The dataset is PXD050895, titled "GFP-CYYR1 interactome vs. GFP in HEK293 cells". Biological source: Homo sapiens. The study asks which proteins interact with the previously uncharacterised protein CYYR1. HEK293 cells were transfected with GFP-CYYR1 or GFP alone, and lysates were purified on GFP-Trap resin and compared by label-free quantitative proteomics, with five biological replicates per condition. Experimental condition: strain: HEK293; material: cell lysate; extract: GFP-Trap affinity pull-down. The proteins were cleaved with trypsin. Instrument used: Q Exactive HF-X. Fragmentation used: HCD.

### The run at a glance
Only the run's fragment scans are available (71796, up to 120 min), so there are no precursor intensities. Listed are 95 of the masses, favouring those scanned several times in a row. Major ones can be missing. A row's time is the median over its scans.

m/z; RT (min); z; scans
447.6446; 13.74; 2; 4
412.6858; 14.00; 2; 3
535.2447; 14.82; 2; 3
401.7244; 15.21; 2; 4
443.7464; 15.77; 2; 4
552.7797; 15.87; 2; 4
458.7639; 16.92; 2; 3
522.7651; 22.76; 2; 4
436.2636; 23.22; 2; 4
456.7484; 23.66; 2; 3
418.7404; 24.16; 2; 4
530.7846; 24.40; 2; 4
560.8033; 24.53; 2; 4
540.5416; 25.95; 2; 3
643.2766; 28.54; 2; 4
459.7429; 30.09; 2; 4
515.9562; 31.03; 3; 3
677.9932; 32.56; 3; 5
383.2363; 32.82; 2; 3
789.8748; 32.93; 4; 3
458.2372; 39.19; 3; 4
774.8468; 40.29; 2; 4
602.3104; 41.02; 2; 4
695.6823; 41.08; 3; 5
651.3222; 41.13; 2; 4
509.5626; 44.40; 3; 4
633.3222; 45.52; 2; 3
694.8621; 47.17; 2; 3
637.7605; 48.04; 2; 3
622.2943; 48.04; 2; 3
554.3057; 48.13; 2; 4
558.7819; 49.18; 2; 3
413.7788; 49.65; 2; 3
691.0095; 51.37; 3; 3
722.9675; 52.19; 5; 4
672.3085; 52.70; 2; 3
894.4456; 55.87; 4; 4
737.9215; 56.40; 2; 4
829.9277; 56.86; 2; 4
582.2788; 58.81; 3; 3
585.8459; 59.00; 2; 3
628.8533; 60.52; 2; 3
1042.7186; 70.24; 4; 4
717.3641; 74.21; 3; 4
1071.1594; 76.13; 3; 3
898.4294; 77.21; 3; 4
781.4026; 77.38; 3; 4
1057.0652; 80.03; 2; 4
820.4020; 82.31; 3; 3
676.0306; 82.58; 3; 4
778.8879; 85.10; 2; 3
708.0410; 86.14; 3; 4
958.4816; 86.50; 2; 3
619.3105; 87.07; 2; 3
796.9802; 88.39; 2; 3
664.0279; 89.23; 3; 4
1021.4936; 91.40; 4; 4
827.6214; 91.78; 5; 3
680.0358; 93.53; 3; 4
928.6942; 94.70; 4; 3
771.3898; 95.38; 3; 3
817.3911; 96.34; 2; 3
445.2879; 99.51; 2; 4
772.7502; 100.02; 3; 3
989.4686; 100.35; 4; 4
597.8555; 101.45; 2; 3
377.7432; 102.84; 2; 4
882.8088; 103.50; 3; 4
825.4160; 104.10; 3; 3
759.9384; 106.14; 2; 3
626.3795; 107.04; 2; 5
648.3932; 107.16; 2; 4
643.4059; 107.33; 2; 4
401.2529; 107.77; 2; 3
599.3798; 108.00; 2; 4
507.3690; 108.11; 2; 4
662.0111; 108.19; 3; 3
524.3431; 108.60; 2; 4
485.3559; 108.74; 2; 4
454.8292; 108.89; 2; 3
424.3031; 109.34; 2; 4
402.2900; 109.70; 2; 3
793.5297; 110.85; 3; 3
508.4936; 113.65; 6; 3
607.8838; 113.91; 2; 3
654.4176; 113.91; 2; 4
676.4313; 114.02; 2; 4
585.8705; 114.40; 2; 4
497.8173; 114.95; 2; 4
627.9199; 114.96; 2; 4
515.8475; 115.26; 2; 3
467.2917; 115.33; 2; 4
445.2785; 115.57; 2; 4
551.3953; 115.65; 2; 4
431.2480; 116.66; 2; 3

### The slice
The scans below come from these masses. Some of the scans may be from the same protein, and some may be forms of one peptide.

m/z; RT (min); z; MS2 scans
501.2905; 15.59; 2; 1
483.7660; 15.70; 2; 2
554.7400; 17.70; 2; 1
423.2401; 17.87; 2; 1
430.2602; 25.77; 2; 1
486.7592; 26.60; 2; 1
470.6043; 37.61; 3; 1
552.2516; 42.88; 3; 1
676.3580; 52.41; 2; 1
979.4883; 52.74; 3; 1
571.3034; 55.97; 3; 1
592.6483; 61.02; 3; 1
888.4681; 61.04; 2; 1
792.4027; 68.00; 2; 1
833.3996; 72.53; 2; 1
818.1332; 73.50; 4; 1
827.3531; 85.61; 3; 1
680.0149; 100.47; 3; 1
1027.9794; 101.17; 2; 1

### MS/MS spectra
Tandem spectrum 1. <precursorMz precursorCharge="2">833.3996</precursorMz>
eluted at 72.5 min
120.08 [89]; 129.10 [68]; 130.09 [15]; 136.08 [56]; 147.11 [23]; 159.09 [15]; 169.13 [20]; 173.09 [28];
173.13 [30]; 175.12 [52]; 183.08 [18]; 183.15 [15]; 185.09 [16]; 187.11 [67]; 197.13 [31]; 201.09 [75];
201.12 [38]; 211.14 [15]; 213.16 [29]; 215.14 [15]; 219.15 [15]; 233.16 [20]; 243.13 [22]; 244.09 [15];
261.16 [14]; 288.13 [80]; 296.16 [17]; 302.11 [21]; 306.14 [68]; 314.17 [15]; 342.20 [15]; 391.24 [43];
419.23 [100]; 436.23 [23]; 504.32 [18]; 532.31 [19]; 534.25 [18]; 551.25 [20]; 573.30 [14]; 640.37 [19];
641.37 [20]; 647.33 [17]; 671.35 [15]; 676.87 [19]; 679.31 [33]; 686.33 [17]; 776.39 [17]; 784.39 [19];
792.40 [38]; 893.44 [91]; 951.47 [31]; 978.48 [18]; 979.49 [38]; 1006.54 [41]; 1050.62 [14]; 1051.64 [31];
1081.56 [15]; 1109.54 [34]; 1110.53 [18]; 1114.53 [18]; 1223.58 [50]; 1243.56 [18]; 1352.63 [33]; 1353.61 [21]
Peak annotations: 175.12: y1, 436.23: y3, 551.25: y4, 679.31: y5, 792.40: y6, 893.44: y7, 1006.54: y8, 1109.54: y9, 1223.58: y10, 1352.63: y11, 201.09: b2, 314.17: b3, 183.08: b2-H2O, 296.16: b3-H2O, 173.09: a2, 120.08: immonium F
Plausible peptides:
1) EALENCITLQDFNR [0.99]
From: Condensin complex subunit 3 (NCAPG, Q9BPX3)

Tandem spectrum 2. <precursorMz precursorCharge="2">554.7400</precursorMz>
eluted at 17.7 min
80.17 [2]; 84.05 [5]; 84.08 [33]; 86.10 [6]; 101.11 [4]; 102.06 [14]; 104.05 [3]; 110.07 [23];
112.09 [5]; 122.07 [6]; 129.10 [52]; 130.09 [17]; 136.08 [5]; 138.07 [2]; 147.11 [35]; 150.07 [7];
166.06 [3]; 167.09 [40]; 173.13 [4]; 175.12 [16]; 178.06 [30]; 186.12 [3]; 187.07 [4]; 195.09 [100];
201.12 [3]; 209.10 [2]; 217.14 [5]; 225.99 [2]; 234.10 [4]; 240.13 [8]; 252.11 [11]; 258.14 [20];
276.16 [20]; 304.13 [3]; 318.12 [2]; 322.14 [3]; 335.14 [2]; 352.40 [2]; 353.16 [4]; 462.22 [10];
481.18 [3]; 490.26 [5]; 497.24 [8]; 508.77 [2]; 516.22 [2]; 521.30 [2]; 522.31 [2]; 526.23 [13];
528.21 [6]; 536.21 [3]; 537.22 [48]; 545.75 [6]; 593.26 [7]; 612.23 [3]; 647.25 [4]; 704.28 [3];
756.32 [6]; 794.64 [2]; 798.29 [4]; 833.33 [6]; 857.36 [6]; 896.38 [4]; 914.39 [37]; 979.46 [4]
Peak annotations: 147.11: y1, 276.16: y2, 462.22: y4, 593.26: y5, 756.32: y6, 857.36: y7, 914.39: y8, 526.23: y9^2, 195.09: b2, 252.11: b3, 353.16: b4, 516.22: b5, 647.25: b6, 704.28: b7, 833.33: b8, 129.10: y1-H2O, 130.09: y1-NH3, 258.14: y2-H2O, 896.38: y8-H2O, 234.10: b3-H2O, 335.14: b4-H2O, 167.09: a2, 187.07: internal GE, 304.13: internal GTY-H2O, 322.14: internal GTY, 84.05: immonium E-H2O, 84.08: immonium K-NH3, 101.11: immonium K, 102.06: immonium E, 104.05: immonium M, 110.07: immonium H, 136.08: immonium Y
Plausible peptides:
1) GHGTYMGEEK [0.99]
From: Exosome complex component RRP4 (EXOSC2, Q13868)

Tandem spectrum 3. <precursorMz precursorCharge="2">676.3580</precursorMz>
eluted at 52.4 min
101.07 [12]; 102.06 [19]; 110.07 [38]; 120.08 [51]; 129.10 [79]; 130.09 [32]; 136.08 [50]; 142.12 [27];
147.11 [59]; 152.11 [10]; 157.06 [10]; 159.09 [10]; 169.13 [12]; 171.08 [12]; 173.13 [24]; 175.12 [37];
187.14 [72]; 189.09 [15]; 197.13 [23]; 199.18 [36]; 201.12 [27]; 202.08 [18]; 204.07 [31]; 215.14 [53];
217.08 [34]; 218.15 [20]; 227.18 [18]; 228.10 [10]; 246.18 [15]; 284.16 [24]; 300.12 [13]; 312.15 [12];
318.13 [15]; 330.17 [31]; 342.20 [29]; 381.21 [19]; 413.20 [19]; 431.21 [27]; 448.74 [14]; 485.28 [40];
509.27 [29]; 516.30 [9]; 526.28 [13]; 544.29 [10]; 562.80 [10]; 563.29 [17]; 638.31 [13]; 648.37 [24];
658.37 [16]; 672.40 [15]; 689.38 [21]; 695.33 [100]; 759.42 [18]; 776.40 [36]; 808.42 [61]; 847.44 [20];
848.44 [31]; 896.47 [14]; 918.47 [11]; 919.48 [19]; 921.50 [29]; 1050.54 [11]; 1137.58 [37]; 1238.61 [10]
Peak annotations: 147.11: y1, 218.15: y2, 381.21: y3, 509.27: y5, 638.31: y6, 695.33: y7, 808.42: y8, 921.50: y9, 1050.54: y10, 1137.58: y11, 215.14: b2, 431.21: b4, 544.29: b5, 129.10: y1-H2O, 130.09: y1-NH3, 201.12: y2-NH3, 197.13: b2-H2O, 284.16: b3-H2O, 413.20: b4-H2O, 526.28: b5-H2O, 187.14: a2, 516.30: a5, 171.08: internal TS-H2O, 189.09: internal TS, 199.18: internal LL-CO, 217.08: internal SE, 227.18: internal LL, 300.12: internal TSE-H2O, 312.15: internal SEL-H2O, 318.13: internal TSE, 330.17: internal SEL, 102.06: immonium E, 136.08: immonium Y
Plausible peptides:
1) LTSELLGEGAYAK [0.99]
From: MAP kinase-interacting serine/threonine-protein kinase 1 (MKNK1, Q9BUB5)

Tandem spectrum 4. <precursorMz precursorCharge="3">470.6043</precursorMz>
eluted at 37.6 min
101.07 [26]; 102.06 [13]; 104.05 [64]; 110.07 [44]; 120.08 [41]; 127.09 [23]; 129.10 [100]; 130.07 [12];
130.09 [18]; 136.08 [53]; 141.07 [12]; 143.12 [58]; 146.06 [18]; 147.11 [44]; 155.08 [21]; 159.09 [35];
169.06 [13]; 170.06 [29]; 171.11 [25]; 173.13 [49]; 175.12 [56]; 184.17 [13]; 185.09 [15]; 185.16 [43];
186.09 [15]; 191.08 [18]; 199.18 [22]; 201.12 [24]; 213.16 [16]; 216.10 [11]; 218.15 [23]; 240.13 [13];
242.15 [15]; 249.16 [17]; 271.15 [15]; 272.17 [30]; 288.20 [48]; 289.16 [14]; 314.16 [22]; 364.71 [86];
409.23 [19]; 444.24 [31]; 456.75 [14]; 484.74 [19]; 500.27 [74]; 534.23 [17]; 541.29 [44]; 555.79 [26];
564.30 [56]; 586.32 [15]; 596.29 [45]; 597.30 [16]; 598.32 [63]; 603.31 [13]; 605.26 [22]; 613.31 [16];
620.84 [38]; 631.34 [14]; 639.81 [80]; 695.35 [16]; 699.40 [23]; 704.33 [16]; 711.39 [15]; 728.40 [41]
Peak annotations: 147.11: y1, 218.15: y2, 444.24: y4, 541.29: y5, 271.15: y5^2, 598.32: y6, 711.39: y7, 201.12: b2, 586.32: b5, 699.40: b6, 129.10: y1-H2O, 130.09: y1-NH3, 173.13: a2, 101.07: immonium Q, 102.06: immonium E
Plausible peptides:
1) LSQKELLGPPEAK [0.99]
From: Kinesin-like protein KIF22 (KIF22, Q14807)

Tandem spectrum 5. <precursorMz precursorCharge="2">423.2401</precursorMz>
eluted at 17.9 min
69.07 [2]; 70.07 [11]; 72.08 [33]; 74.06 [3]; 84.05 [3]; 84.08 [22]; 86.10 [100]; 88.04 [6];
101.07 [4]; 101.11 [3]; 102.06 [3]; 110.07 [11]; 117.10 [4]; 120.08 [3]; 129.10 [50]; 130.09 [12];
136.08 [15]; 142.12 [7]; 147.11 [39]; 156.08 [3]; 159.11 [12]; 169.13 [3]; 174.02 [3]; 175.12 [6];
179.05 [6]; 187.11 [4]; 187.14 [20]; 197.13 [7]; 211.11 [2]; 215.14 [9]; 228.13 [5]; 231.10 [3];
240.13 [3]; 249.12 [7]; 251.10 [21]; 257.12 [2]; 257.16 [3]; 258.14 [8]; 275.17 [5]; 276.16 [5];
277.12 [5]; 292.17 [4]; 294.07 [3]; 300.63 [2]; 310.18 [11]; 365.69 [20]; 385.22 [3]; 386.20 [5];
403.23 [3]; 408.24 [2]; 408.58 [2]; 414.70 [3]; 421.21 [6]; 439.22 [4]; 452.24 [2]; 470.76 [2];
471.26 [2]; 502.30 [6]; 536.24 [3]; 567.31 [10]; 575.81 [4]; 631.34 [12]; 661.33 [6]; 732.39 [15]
Peak annotations: 147.11: y1, 275.17: y2, 403.23: y3, 502.30: y4, 631.34: y5, 732.39: y6, 215.14: b2, 129.10: y1-H2O, 130.09: y1-NH3, 257.16: y2-H2O, 258.14: y2-NH3, 385.22: y3-H2O, 386.20: y3-NH3, 197.13: b2-H2O, 187.14: a2, 228.13: internal VQ, 231.10: internal TE, 257.12: internal QQ, 72.08: immonium V, 74.06: immonium T, 84.05: immonium E-H2O, 84.08: immonium K-NH3, 86.10: immonium L/I, 101.07: immonium Q, 101.11: immonium K, 102.06: immonium E
Plausible peptides:
1) ITEVQQK [0.99]
From: Exosome complex component RRP4 (EXOSC2, Q13868)

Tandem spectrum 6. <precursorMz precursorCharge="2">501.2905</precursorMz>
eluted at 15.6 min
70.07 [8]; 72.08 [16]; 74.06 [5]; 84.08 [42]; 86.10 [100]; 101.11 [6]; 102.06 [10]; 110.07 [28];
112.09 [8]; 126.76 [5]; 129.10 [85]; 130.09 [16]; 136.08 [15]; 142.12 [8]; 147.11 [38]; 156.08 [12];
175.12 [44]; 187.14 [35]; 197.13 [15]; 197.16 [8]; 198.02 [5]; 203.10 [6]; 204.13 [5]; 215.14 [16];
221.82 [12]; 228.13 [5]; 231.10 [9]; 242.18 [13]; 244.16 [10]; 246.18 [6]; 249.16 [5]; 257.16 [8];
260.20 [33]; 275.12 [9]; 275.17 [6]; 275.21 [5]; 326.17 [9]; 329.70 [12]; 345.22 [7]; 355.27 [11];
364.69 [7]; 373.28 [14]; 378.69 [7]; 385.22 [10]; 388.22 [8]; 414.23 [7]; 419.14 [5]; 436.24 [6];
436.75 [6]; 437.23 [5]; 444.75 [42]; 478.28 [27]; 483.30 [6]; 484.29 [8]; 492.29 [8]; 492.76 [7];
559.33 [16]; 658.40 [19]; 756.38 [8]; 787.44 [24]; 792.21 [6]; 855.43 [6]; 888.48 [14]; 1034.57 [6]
Compared with scan 5, the neutral mass is about 156.10 Da heavier. Shared peaks include that scan's b2. Shifted by that mass: that scan's y3 to 559.33 (y4 here), y4 to 658.40 (y5 here), y5 to 787.44 (y6 here), y6 to 888.48 (y7 here).
Peak annotations: 175.12: y1, 559.33: y4, 658.40: y5, 329.70: y5^2, 787.44: y6, 888.48: y7, 444.75: y7^2, 215.14: b2, 414.23: b7^2, 385.22: y6-H2O^2, 436.24: y7-NH3^2, 197.13: b2-H2O, 326.17: b3-H2O, 187.14: a2, 492.29: prec-H2O^2, 203.10: internal TE-CO, 228.13: internal VQ, 231.10: internal TE, 257.16: internal QK, 72.08: immonium V, 74.06: immonium T, 84.08: immonium K-NH3, 86.10: immonium L/I, 102.06: immonium E, 112.09: immonium R-NH3
Plausible peptides:
1) ITEVQQKR [0.98]
From: Exosome complex component RRP4 (EXOSC2, Q13868)

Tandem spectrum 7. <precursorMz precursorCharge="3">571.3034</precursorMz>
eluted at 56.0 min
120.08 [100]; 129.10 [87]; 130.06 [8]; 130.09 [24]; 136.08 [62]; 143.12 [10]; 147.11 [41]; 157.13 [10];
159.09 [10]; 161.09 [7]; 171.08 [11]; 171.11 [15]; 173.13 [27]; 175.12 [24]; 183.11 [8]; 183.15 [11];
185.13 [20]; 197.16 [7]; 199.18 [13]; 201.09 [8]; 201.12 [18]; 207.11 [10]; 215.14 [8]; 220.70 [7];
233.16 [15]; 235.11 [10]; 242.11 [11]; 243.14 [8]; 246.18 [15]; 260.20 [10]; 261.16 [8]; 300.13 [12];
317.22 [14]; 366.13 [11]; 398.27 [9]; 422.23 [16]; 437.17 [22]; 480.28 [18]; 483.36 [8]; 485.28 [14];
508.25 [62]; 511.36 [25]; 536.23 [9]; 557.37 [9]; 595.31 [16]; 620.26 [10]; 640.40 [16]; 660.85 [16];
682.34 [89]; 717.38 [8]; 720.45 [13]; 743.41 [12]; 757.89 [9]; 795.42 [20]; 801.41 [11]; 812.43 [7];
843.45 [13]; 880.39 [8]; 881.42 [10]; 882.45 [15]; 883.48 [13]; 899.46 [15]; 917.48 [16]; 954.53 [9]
Peak annotations: 147.11: y1, 246.18: y2, 317.22: y3, 480.28: y4, 595.31: y5, 682.34: y6, 795.42: y7, 882.45: y8, 398.27: b4, 511.36: b5, 640.40: b6, 743.41: b7, 917.48: b9, 129.10: y1-H2O, 130.09: y1-NH3, 812.43: b8-H2O, 899.46: b9-H2O, 483.36: a5, 366.13: internal SDY, 437.17: internal SDYA, 136.08: immonium Y
Plausible peptides:
1) KVIGIECSSISDYAVK [0.99]
From: Protein arginine N-methyltransferase 1 (PRMT1, Q99873)

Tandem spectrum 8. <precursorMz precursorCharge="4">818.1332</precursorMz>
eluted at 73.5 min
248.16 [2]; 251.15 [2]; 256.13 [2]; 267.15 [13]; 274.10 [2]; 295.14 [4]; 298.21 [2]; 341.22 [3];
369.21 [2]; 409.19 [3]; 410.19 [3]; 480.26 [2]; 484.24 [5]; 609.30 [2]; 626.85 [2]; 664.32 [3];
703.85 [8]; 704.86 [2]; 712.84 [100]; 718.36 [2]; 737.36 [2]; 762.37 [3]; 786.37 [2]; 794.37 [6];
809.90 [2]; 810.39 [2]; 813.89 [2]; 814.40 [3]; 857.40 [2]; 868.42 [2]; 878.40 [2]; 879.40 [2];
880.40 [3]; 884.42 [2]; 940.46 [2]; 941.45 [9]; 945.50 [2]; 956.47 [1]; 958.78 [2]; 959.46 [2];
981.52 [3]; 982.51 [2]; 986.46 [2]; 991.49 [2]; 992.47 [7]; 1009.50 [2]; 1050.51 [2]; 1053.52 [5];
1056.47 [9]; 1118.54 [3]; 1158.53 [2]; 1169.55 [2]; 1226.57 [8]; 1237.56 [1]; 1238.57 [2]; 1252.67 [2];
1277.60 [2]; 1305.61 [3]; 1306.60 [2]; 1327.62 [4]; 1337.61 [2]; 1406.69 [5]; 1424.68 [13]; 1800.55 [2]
Peak annotations: 248.16: y2, 1118.54: y19^2, 868.42: y22^3, 958.78: y25^3, 992.47: y26^3, 295.14: b2, 879.40: b23^3, 267.15: a2, 813.89: prec-NH3^4
Plausible peptides:
1) FFTGDVFGYHGYTFANLGEHEFVEEKTK [0.60]
From: SUMO-activating enzyme subunit 1 (SAE1, Q9UBE0), if the peptide is right

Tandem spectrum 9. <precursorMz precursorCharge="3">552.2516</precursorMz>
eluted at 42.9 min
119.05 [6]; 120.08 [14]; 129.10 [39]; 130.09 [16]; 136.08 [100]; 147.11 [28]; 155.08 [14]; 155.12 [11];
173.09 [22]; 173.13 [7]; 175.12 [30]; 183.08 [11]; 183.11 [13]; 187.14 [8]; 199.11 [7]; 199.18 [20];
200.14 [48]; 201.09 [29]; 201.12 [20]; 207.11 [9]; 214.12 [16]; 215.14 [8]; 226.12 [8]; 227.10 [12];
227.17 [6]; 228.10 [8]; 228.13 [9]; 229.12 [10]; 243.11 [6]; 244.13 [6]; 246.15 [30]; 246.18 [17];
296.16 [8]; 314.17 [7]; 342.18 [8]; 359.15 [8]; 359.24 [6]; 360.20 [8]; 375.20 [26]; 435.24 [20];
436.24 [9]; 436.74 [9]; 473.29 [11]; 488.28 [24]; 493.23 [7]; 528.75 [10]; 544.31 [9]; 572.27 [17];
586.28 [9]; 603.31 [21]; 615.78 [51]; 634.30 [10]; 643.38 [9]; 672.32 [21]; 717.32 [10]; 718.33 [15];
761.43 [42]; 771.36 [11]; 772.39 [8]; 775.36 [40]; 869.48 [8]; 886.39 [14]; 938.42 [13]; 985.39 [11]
Peak annotations: 175.12: y1, 246.15: y2, 375.20: y3, 488.28: y4, 603.31: y5, 718.33: y6, 775.36: y7, 938.42: y8, 228.13: b2, 586.28: b5, 717.32: b6, 200.14: a2, 359.15: internal DKD, 136.08: immonium Y
Plausible peptides:
1) NLDKDMYGDDLEAR [0.99]
From: SNW domain-containing protein 1 (SNW1, Q13573)
Likely co-fragmented peptide: EALLSSAVDHGSDEVK/3 at m/z 552.94, with 147.11: y1, 201.09: b2, 246.18: y2, 314.17: b3, 634.30: y6, 771.36: y7, 886.39: y8

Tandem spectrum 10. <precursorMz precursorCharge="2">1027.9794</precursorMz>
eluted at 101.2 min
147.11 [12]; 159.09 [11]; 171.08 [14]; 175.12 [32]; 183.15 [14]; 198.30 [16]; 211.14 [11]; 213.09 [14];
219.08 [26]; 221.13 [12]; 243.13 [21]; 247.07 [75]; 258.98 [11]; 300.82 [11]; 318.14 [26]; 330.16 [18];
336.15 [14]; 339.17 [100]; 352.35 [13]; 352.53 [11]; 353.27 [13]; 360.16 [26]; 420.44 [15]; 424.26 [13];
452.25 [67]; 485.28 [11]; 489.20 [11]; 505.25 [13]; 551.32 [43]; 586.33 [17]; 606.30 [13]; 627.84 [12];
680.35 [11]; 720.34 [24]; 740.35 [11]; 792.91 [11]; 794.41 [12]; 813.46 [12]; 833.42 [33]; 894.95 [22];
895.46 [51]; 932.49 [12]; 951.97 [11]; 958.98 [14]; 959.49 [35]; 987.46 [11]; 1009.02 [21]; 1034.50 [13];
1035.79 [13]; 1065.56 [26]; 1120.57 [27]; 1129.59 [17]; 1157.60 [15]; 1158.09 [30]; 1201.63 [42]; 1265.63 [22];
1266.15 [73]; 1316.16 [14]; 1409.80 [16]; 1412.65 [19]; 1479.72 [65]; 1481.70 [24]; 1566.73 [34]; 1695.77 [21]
Peak annotations: 175.12: y1, 505.25: y4, 606.30: y5, 720.34: y6, 833.42: y7, 932.49: y8, 1120.57: y10, 1479.72: y13, 740.35: y13^2, 1566.73: y14, 1695.77: y15, 247.07: b2, 360.16: b3, 489.20: b4, 219.08: a2, 318.14: internal TCL, 330.16: internal LES, 336.15: internal FST
Plausible peptides:
1) DMLESPDFSTVLNTCLNR [0.99]
From: Peroxisomal biogenesis factor 3 (PEX3, P56589)

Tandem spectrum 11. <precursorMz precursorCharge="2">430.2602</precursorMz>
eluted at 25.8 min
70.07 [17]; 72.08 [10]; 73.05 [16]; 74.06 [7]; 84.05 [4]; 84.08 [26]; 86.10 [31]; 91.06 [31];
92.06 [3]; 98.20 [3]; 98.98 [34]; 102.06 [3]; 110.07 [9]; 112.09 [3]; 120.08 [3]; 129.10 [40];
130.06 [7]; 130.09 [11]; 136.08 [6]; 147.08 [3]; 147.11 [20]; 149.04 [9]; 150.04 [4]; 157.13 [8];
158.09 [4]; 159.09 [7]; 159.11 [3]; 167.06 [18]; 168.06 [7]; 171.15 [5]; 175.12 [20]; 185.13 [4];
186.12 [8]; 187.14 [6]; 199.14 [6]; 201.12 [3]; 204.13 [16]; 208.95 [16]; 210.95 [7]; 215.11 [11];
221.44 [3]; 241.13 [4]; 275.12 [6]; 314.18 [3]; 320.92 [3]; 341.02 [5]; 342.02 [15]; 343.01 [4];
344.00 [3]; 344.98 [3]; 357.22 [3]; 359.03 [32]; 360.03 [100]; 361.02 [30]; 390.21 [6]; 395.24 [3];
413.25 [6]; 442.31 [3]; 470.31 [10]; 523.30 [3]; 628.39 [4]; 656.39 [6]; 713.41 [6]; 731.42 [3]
Peak annotations: 147.11: y1, 204.13: y2, 390.21: y3, 357.22: b3, 470.31: b4, 656.39: b5, 713.41: b6, 129.10: y1-H2O, 130.09: y1-NH3, 186.12: y2-H2O, 241.13: b2-NH3, 74.06: a1, 442.31: a4, 628.39: a5, 72.08: immonium V, 84.08: immonium K-NH3, 86.10: immonium L/I, 112.09: immonium R-NH3, 159.09: immonium W
Plausible peptides:
1) TRVIWGK [0.99]
From: Large ribosomal subunit protein eL33 (RPL35A, P18077)

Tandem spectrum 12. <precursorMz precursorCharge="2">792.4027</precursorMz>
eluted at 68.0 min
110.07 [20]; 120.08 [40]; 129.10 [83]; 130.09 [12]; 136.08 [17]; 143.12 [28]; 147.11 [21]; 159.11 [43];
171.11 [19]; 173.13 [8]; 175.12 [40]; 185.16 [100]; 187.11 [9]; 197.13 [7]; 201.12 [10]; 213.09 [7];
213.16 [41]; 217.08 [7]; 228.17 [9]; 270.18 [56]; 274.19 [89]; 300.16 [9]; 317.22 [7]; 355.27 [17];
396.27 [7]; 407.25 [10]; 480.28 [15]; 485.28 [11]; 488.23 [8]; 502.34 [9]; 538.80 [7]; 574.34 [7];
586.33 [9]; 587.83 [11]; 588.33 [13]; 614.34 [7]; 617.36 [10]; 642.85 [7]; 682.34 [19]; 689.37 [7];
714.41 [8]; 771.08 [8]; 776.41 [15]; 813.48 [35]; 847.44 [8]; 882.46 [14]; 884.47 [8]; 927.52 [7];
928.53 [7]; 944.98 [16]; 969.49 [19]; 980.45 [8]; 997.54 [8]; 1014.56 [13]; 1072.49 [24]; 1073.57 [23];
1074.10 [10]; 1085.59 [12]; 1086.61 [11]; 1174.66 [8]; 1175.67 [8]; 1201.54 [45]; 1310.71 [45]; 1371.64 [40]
Against scan 7, the neutral mass is about 128.10 Da lighter. Shared peaks include scan 7's y1, y3, y4, y6 and y8. Shifted by that mass: scan 7's b4 to 270.18 (b3 here).
Peak annotations: 147.11: y1, 317.22: y3, 480.28: y4, 682.34: y6, 882.46: y8, 969.49: y9, 1072.49: y10, 1201.54: y11, 1371.64: y13, 213.16: b2, 270.18: b3, 129.10: y1-H2O, 130.09: y1-NH3, 228.17: y2-H2O, 185.16: a2, 300.16: internal GIE, 136.08: immonium Y
Plausible peptides:
1) VIGIECSSISDYAVK [0.99]
From: Protein arginine N-methyltransferase 1 (PRMT1, Q99873)

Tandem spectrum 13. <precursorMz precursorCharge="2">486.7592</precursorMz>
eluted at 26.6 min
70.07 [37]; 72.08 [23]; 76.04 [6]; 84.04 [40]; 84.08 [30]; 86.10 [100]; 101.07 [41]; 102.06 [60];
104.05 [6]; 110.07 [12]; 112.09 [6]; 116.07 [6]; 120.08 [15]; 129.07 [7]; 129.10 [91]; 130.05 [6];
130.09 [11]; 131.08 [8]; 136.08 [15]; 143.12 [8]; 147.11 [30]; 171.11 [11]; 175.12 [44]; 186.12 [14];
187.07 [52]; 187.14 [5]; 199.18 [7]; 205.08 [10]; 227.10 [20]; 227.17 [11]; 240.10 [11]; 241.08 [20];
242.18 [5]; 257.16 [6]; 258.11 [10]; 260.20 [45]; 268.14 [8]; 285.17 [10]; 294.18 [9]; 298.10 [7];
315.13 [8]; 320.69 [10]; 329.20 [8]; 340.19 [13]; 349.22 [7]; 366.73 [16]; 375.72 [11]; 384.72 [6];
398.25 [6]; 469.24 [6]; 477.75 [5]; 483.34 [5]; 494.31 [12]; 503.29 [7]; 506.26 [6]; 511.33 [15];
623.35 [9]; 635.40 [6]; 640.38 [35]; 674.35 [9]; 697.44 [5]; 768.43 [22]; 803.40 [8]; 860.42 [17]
Peak annotations: 76.04: y1, 205.08: y2, 285.17: b2, 398.25: b3, 511.33: b4, 640.38: b5, 320.69: b5^2, 768.43: b6, 384.72: b6^2, 187.07: y2-H2O, 315.13: y3-H2O, 268.14: b2-NH3, 494.31: b4-NH3, 623.35: b5-NH3, 375.72: b6-H2O^2, 101.07: a1, 483.34: a4, 477.75: prec-H2O^2, 84.04: immonium E-H2O, 86.10: immonium L/I, 102.06: immonium E, 112.09: immonium R-NH3
Plausible peptides:
1) QRLLEQEG [0.99]
From: Exosome complex component RRP4 (EXOSC2, Q13868)

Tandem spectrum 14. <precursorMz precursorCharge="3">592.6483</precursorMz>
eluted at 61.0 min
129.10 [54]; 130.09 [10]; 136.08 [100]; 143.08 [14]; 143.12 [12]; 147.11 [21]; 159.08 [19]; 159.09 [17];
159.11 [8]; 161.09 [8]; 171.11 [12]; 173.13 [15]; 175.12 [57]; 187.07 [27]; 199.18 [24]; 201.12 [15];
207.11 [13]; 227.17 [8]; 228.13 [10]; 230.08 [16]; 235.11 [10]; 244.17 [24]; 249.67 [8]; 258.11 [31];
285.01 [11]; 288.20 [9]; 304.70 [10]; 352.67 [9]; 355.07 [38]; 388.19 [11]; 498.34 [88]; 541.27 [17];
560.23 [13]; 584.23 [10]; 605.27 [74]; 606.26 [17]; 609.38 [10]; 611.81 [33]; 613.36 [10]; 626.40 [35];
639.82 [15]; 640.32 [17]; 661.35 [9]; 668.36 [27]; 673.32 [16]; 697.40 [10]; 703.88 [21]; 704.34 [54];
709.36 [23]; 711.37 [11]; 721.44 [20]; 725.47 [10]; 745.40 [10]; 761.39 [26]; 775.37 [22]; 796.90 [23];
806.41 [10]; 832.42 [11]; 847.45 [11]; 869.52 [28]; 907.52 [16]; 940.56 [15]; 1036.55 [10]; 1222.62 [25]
Peak annotations: 175.12: y1, 288.20: y2, 498.34: y4, 249.67: y4^2, 626.40: y5, 725.47: y6, 869.52: y8, 940.56: y9, 560.23: b5, 673.32: b6, 161.09: a2, 136.08: immonium Y
Plausible peptides:
1) STQQDIYAGSVQPILR [0.99]
From: Kinesin-like protein KIF22 (KIF22, Q14807)
Likely co-fragmented peptide: RM[+15.9949]ATEVAADALGEEWKGYVVR/4 at m/z 592.55, with 605.27: b5, 704.34: b6, 721.44: y6, 775.37: b7, 907.52: y7, 1222.62: y10

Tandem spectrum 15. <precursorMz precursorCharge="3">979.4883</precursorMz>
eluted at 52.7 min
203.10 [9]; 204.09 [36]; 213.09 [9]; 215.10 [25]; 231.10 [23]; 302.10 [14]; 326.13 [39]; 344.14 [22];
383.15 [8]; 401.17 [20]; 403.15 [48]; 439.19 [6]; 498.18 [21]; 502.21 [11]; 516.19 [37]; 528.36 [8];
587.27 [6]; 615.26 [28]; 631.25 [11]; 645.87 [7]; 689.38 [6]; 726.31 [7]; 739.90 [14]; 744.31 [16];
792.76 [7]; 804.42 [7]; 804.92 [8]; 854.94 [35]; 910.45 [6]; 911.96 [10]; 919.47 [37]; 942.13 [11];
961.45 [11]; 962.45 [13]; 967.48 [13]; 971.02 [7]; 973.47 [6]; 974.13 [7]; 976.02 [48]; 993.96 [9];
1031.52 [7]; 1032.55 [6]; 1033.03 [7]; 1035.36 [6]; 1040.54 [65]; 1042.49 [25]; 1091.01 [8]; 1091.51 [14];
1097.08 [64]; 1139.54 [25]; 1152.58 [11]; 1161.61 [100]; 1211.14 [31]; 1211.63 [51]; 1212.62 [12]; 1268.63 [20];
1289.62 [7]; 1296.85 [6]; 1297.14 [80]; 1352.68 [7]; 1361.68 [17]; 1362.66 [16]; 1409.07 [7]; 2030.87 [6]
Peak annotations: 528.36: y4, 645.87: y11^2, 689.38: y12^2, 739.90: y13^2, 804.42: y14^2, 854.94: y15^2, 919.47: y16^2, 976.02: y17^2, 1040.54: y18^2, 1097.08: y19^2, 1161.61: y20^2, 1211.14: y21^2, 1268.63: y22^2, 1297.14: y23^2, 1361.68: y24^2, 215.10: b2, 344.14: b3, 401.17: b4, 516.19: b5, 615.26: b6, 744.31: b7, 910.45: y16-H2O^2, 1031.52: y18-H2O^2, 1152.58: y20-H2O^2, 1352.68: y24-H2O^2, 326.13: b3-H2O, 383.15: b4-H2O, 498.18: b5-H2O, 587.27: a6, 973.47: prec-H2O^3, 203.10: internal TE-CO, 213.09: internal TE-H2O, 231.10: internal TE, 302.10: internal EGD, 403.15: internal TEGD, 804.92: y14^2 M+1, 1211.63: y21^2 M+1
Plausible peptides:
1) [+42.0106]-ATEGDVELELETETSGPERPPEKPRK [0.99]
From: Huntingtin-interacting protein K (HYPK, Q9NX55)

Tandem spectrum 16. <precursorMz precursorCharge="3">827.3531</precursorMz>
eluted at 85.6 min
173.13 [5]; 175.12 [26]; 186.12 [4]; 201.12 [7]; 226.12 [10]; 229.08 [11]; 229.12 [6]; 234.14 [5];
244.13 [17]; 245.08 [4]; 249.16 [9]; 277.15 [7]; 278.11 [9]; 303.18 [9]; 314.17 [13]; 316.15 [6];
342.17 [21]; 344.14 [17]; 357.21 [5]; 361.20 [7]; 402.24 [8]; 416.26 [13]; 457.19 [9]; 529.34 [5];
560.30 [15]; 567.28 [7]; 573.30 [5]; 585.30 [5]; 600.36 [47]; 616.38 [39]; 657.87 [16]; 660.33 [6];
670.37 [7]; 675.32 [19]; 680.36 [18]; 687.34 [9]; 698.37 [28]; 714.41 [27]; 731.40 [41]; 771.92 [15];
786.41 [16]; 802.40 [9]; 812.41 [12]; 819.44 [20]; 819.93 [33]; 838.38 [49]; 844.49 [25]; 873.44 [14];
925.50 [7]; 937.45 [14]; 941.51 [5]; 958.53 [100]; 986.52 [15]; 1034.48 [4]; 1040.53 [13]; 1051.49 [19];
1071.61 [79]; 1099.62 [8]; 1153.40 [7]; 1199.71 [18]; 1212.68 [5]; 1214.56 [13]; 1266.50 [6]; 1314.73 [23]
Peak annotations: 175.12: y1, 361.20: y2, 560.30: y4, 675.32: y5, 838.38: y6, 937.45: y7, 1051.49: y8, 1214.56: y9, 1153.40: b12, 1266.50: b13, 1034.48: y8-NH3
Plausible peptides:
1) GMDSGFAGGEDEIYNVYDQAWR [0.90]
From: SNW domain-containing protein 1 (SNW1, Q13573)

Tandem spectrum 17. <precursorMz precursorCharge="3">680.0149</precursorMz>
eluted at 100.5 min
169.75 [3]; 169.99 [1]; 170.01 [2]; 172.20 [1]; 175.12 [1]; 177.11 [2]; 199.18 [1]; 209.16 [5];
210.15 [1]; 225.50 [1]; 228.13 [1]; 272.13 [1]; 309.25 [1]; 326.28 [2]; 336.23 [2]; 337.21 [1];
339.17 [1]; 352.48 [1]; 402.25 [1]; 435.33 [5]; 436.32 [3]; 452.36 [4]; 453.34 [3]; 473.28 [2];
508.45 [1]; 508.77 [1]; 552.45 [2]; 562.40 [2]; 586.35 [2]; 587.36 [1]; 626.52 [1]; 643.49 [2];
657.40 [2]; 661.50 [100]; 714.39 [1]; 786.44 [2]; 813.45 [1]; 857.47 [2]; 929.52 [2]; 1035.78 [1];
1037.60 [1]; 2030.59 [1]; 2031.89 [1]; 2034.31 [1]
Peak annotations: 175.12: y1, 402.25: y3, 473.28: y4, 657.40: y6, 786.44: y7, 857.47: y8
Plausible peptides:
1) NSSTMDLTLFAAEAIALNR [0.90]
From: MAP kinase-interacting serine/threonine-protein kinase 1 (MKNK1, Q9BUB5)

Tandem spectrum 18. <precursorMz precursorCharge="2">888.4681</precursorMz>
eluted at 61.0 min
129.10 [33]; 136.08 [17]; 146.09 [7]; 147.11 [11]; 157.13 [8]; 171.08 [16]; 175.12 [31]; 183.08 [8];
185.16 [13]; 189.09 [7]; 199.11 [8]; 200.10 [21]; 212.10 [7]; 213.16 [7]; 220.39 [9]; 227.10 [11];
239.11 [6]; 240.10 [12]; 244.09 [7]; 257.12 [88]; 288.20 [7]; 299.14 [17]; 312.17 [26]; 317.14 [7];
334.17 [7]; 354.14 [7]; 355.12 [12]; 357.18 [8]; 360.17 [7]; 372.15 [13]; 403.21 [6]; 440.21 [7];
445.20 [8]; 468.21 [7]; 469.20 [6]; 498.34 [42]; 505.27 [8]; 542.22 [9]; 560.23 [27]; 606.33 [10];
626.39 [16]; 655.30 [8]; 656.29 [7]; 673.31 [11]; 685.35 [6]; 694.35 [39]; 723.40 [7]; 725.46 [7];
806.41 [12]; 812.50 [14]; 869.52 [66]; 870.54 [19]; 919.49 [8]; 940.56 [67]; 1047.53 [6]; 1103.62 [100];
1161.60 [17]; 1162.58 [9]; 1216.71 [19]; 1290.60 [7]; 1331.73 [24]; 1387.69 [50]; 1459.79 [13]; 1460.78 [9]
The same neutral mass as scan 14, in a different charge state and at about the same time. Shared peaks include scan 14's b6, y1, y2, y4, y5, y6, y8 and y9.
Peak annotations: 175.12: y1, 288.20: y2, 498.34: y4, 626.39: y5, 725.46: y6, 812.50: y7, 869.52: y8, 940.56: y9, 1103.62: y10, 1216.71: y11, 1331.73: y12, 1459.79: y13, 189.09: b2, 317.14: b3, 445.20: b4, 560.23: b5, 673.31: b6, 171.08: b2-H2O, 299.14: b3-H2O, 542.22: b5-H2O, 655.30: b6-H2O, 656.29: b6-NH3, 244.09: internal QD, 357.18: internal QDI, 372.15: internal QQD, 136.08: immonium Y
Plausible peptides:
1) STQQDIYAGSVQPILR [0.99]
From: Kinesin-like protein KIF22 (KIF22, Q14807)
Likely co-fragmented peptide: AQGMPEGGGALAEGFQVR/2 at m/z 887.93, with 200.10: b2, 257.12: b3, 606.33: y5, 919.49: y8, 1161.60: y12, 1387.69: y14

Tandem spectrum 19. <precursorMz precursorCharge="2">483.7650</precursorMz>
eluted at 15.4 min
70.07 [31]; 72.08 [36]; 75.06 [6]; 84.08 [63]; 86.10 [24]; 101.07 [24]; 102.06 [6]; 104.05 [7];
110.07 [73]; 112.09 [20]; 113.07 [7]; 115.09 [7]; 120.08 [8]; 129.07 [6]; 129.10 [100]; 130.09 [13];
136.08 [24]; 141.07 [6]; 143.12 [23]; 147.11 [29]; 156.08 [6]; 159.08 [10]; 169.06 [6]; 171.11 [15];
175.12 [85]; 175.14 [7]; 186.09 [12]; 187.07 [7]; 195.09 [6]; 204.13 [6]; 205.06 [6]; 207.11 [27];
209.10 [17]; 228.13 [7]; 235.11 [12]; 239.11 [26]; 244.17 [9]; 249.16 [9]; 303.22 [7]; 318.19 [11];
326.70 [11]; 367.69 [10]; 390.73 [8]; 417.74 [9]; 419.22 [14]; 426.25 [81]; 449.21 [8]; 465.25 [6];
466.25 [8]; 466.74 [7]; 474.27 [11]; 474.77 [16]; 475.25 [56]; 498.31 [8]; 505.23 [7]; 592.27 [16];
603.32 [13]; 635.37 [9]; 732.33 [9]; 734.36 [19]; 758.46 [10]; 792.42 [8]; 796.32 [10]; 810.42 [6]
Peak annotations: none
Plausible peptides: none found

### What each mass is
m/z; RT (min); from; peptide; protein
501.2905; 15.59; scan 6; ITEVQQKR; EXOSC2
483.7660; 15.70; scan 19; unassigned; -
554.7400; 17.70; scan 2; GHGTYMGEEK; EXOSC2
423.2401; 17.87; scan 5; ITEVQQK; EXOSC2
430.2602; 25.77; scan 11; TRVIWGK; RPL35A
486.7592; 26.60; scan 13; QRLLEQEG; EXOSC2
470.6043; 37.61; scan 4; LSQKELLGPPEAK; KIF22
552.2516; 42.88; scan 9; NLDKDMYGDDLEAR; SNW1
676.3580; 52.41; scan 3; LTSELLGEGAYAK; MKNK1
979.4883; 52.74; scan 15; [+42.0106]-ATEGDVELELETETSGPERPPEKPRK; HYPK
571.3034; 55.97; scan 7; KVIGIECSSISDYAVK; PRMT1
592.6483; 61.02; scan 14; STQQDIYAGSVQPILR; KIF22
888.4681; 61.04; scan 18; STQQDIYAGSVQPILR; KIF22
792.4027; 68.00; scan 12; VIGIECSSISDYAVK; PRMT1
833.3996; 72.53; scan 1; EALENCITLQDFNR; NCAPG
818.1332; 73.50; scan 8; FFTGDVFGYHGYTFANLGEHEFVEEKTK (uncertain); SAE1, if the peptide is right
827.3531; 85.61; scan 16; GMDSGFAGGEDEIYNVYDQAWR; SNW1
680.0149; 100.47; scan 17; NSSTMDLTLFAAEAIALNR; MKNK1
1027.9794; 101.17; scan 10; DMLESPDFSTVLNTCLNR; PEX3

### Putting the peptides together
- Scans 2, 5, 6 and 13: 4 peptides of Exosome complex component RRP4 (EXOSC2, Q13868). These scans cover residues 42-51, 88-95 and 286-293 of its 293 residues.
- Scans 3 and 17: 2 peptides of MAP kinase-interacting serine/threonine-protein kinase 1 (MKNK1, Q9BUB5). These scans cover residues 50-62 and 392-410 of its 465 residues.
- Scans 4, 14 and 18: 2 peptides of Kinesin-like protein KIF22 (KIF22, Q14807). These scans cover residues 98-113 and 388-400 of its 665 residues.
- Scans 7 and 12: 2 peptides of Protein arginine N-methyltransferase 1 (PRMT1, Q99873). These scans cover residues 113-128 of its 371 residues.
- Scans 9 and 16: 2 peptides of SNW domain-containing protein 1 (SNW1, Q13573). These scans cover residues 417-438 and 453-466 of its 536 residues.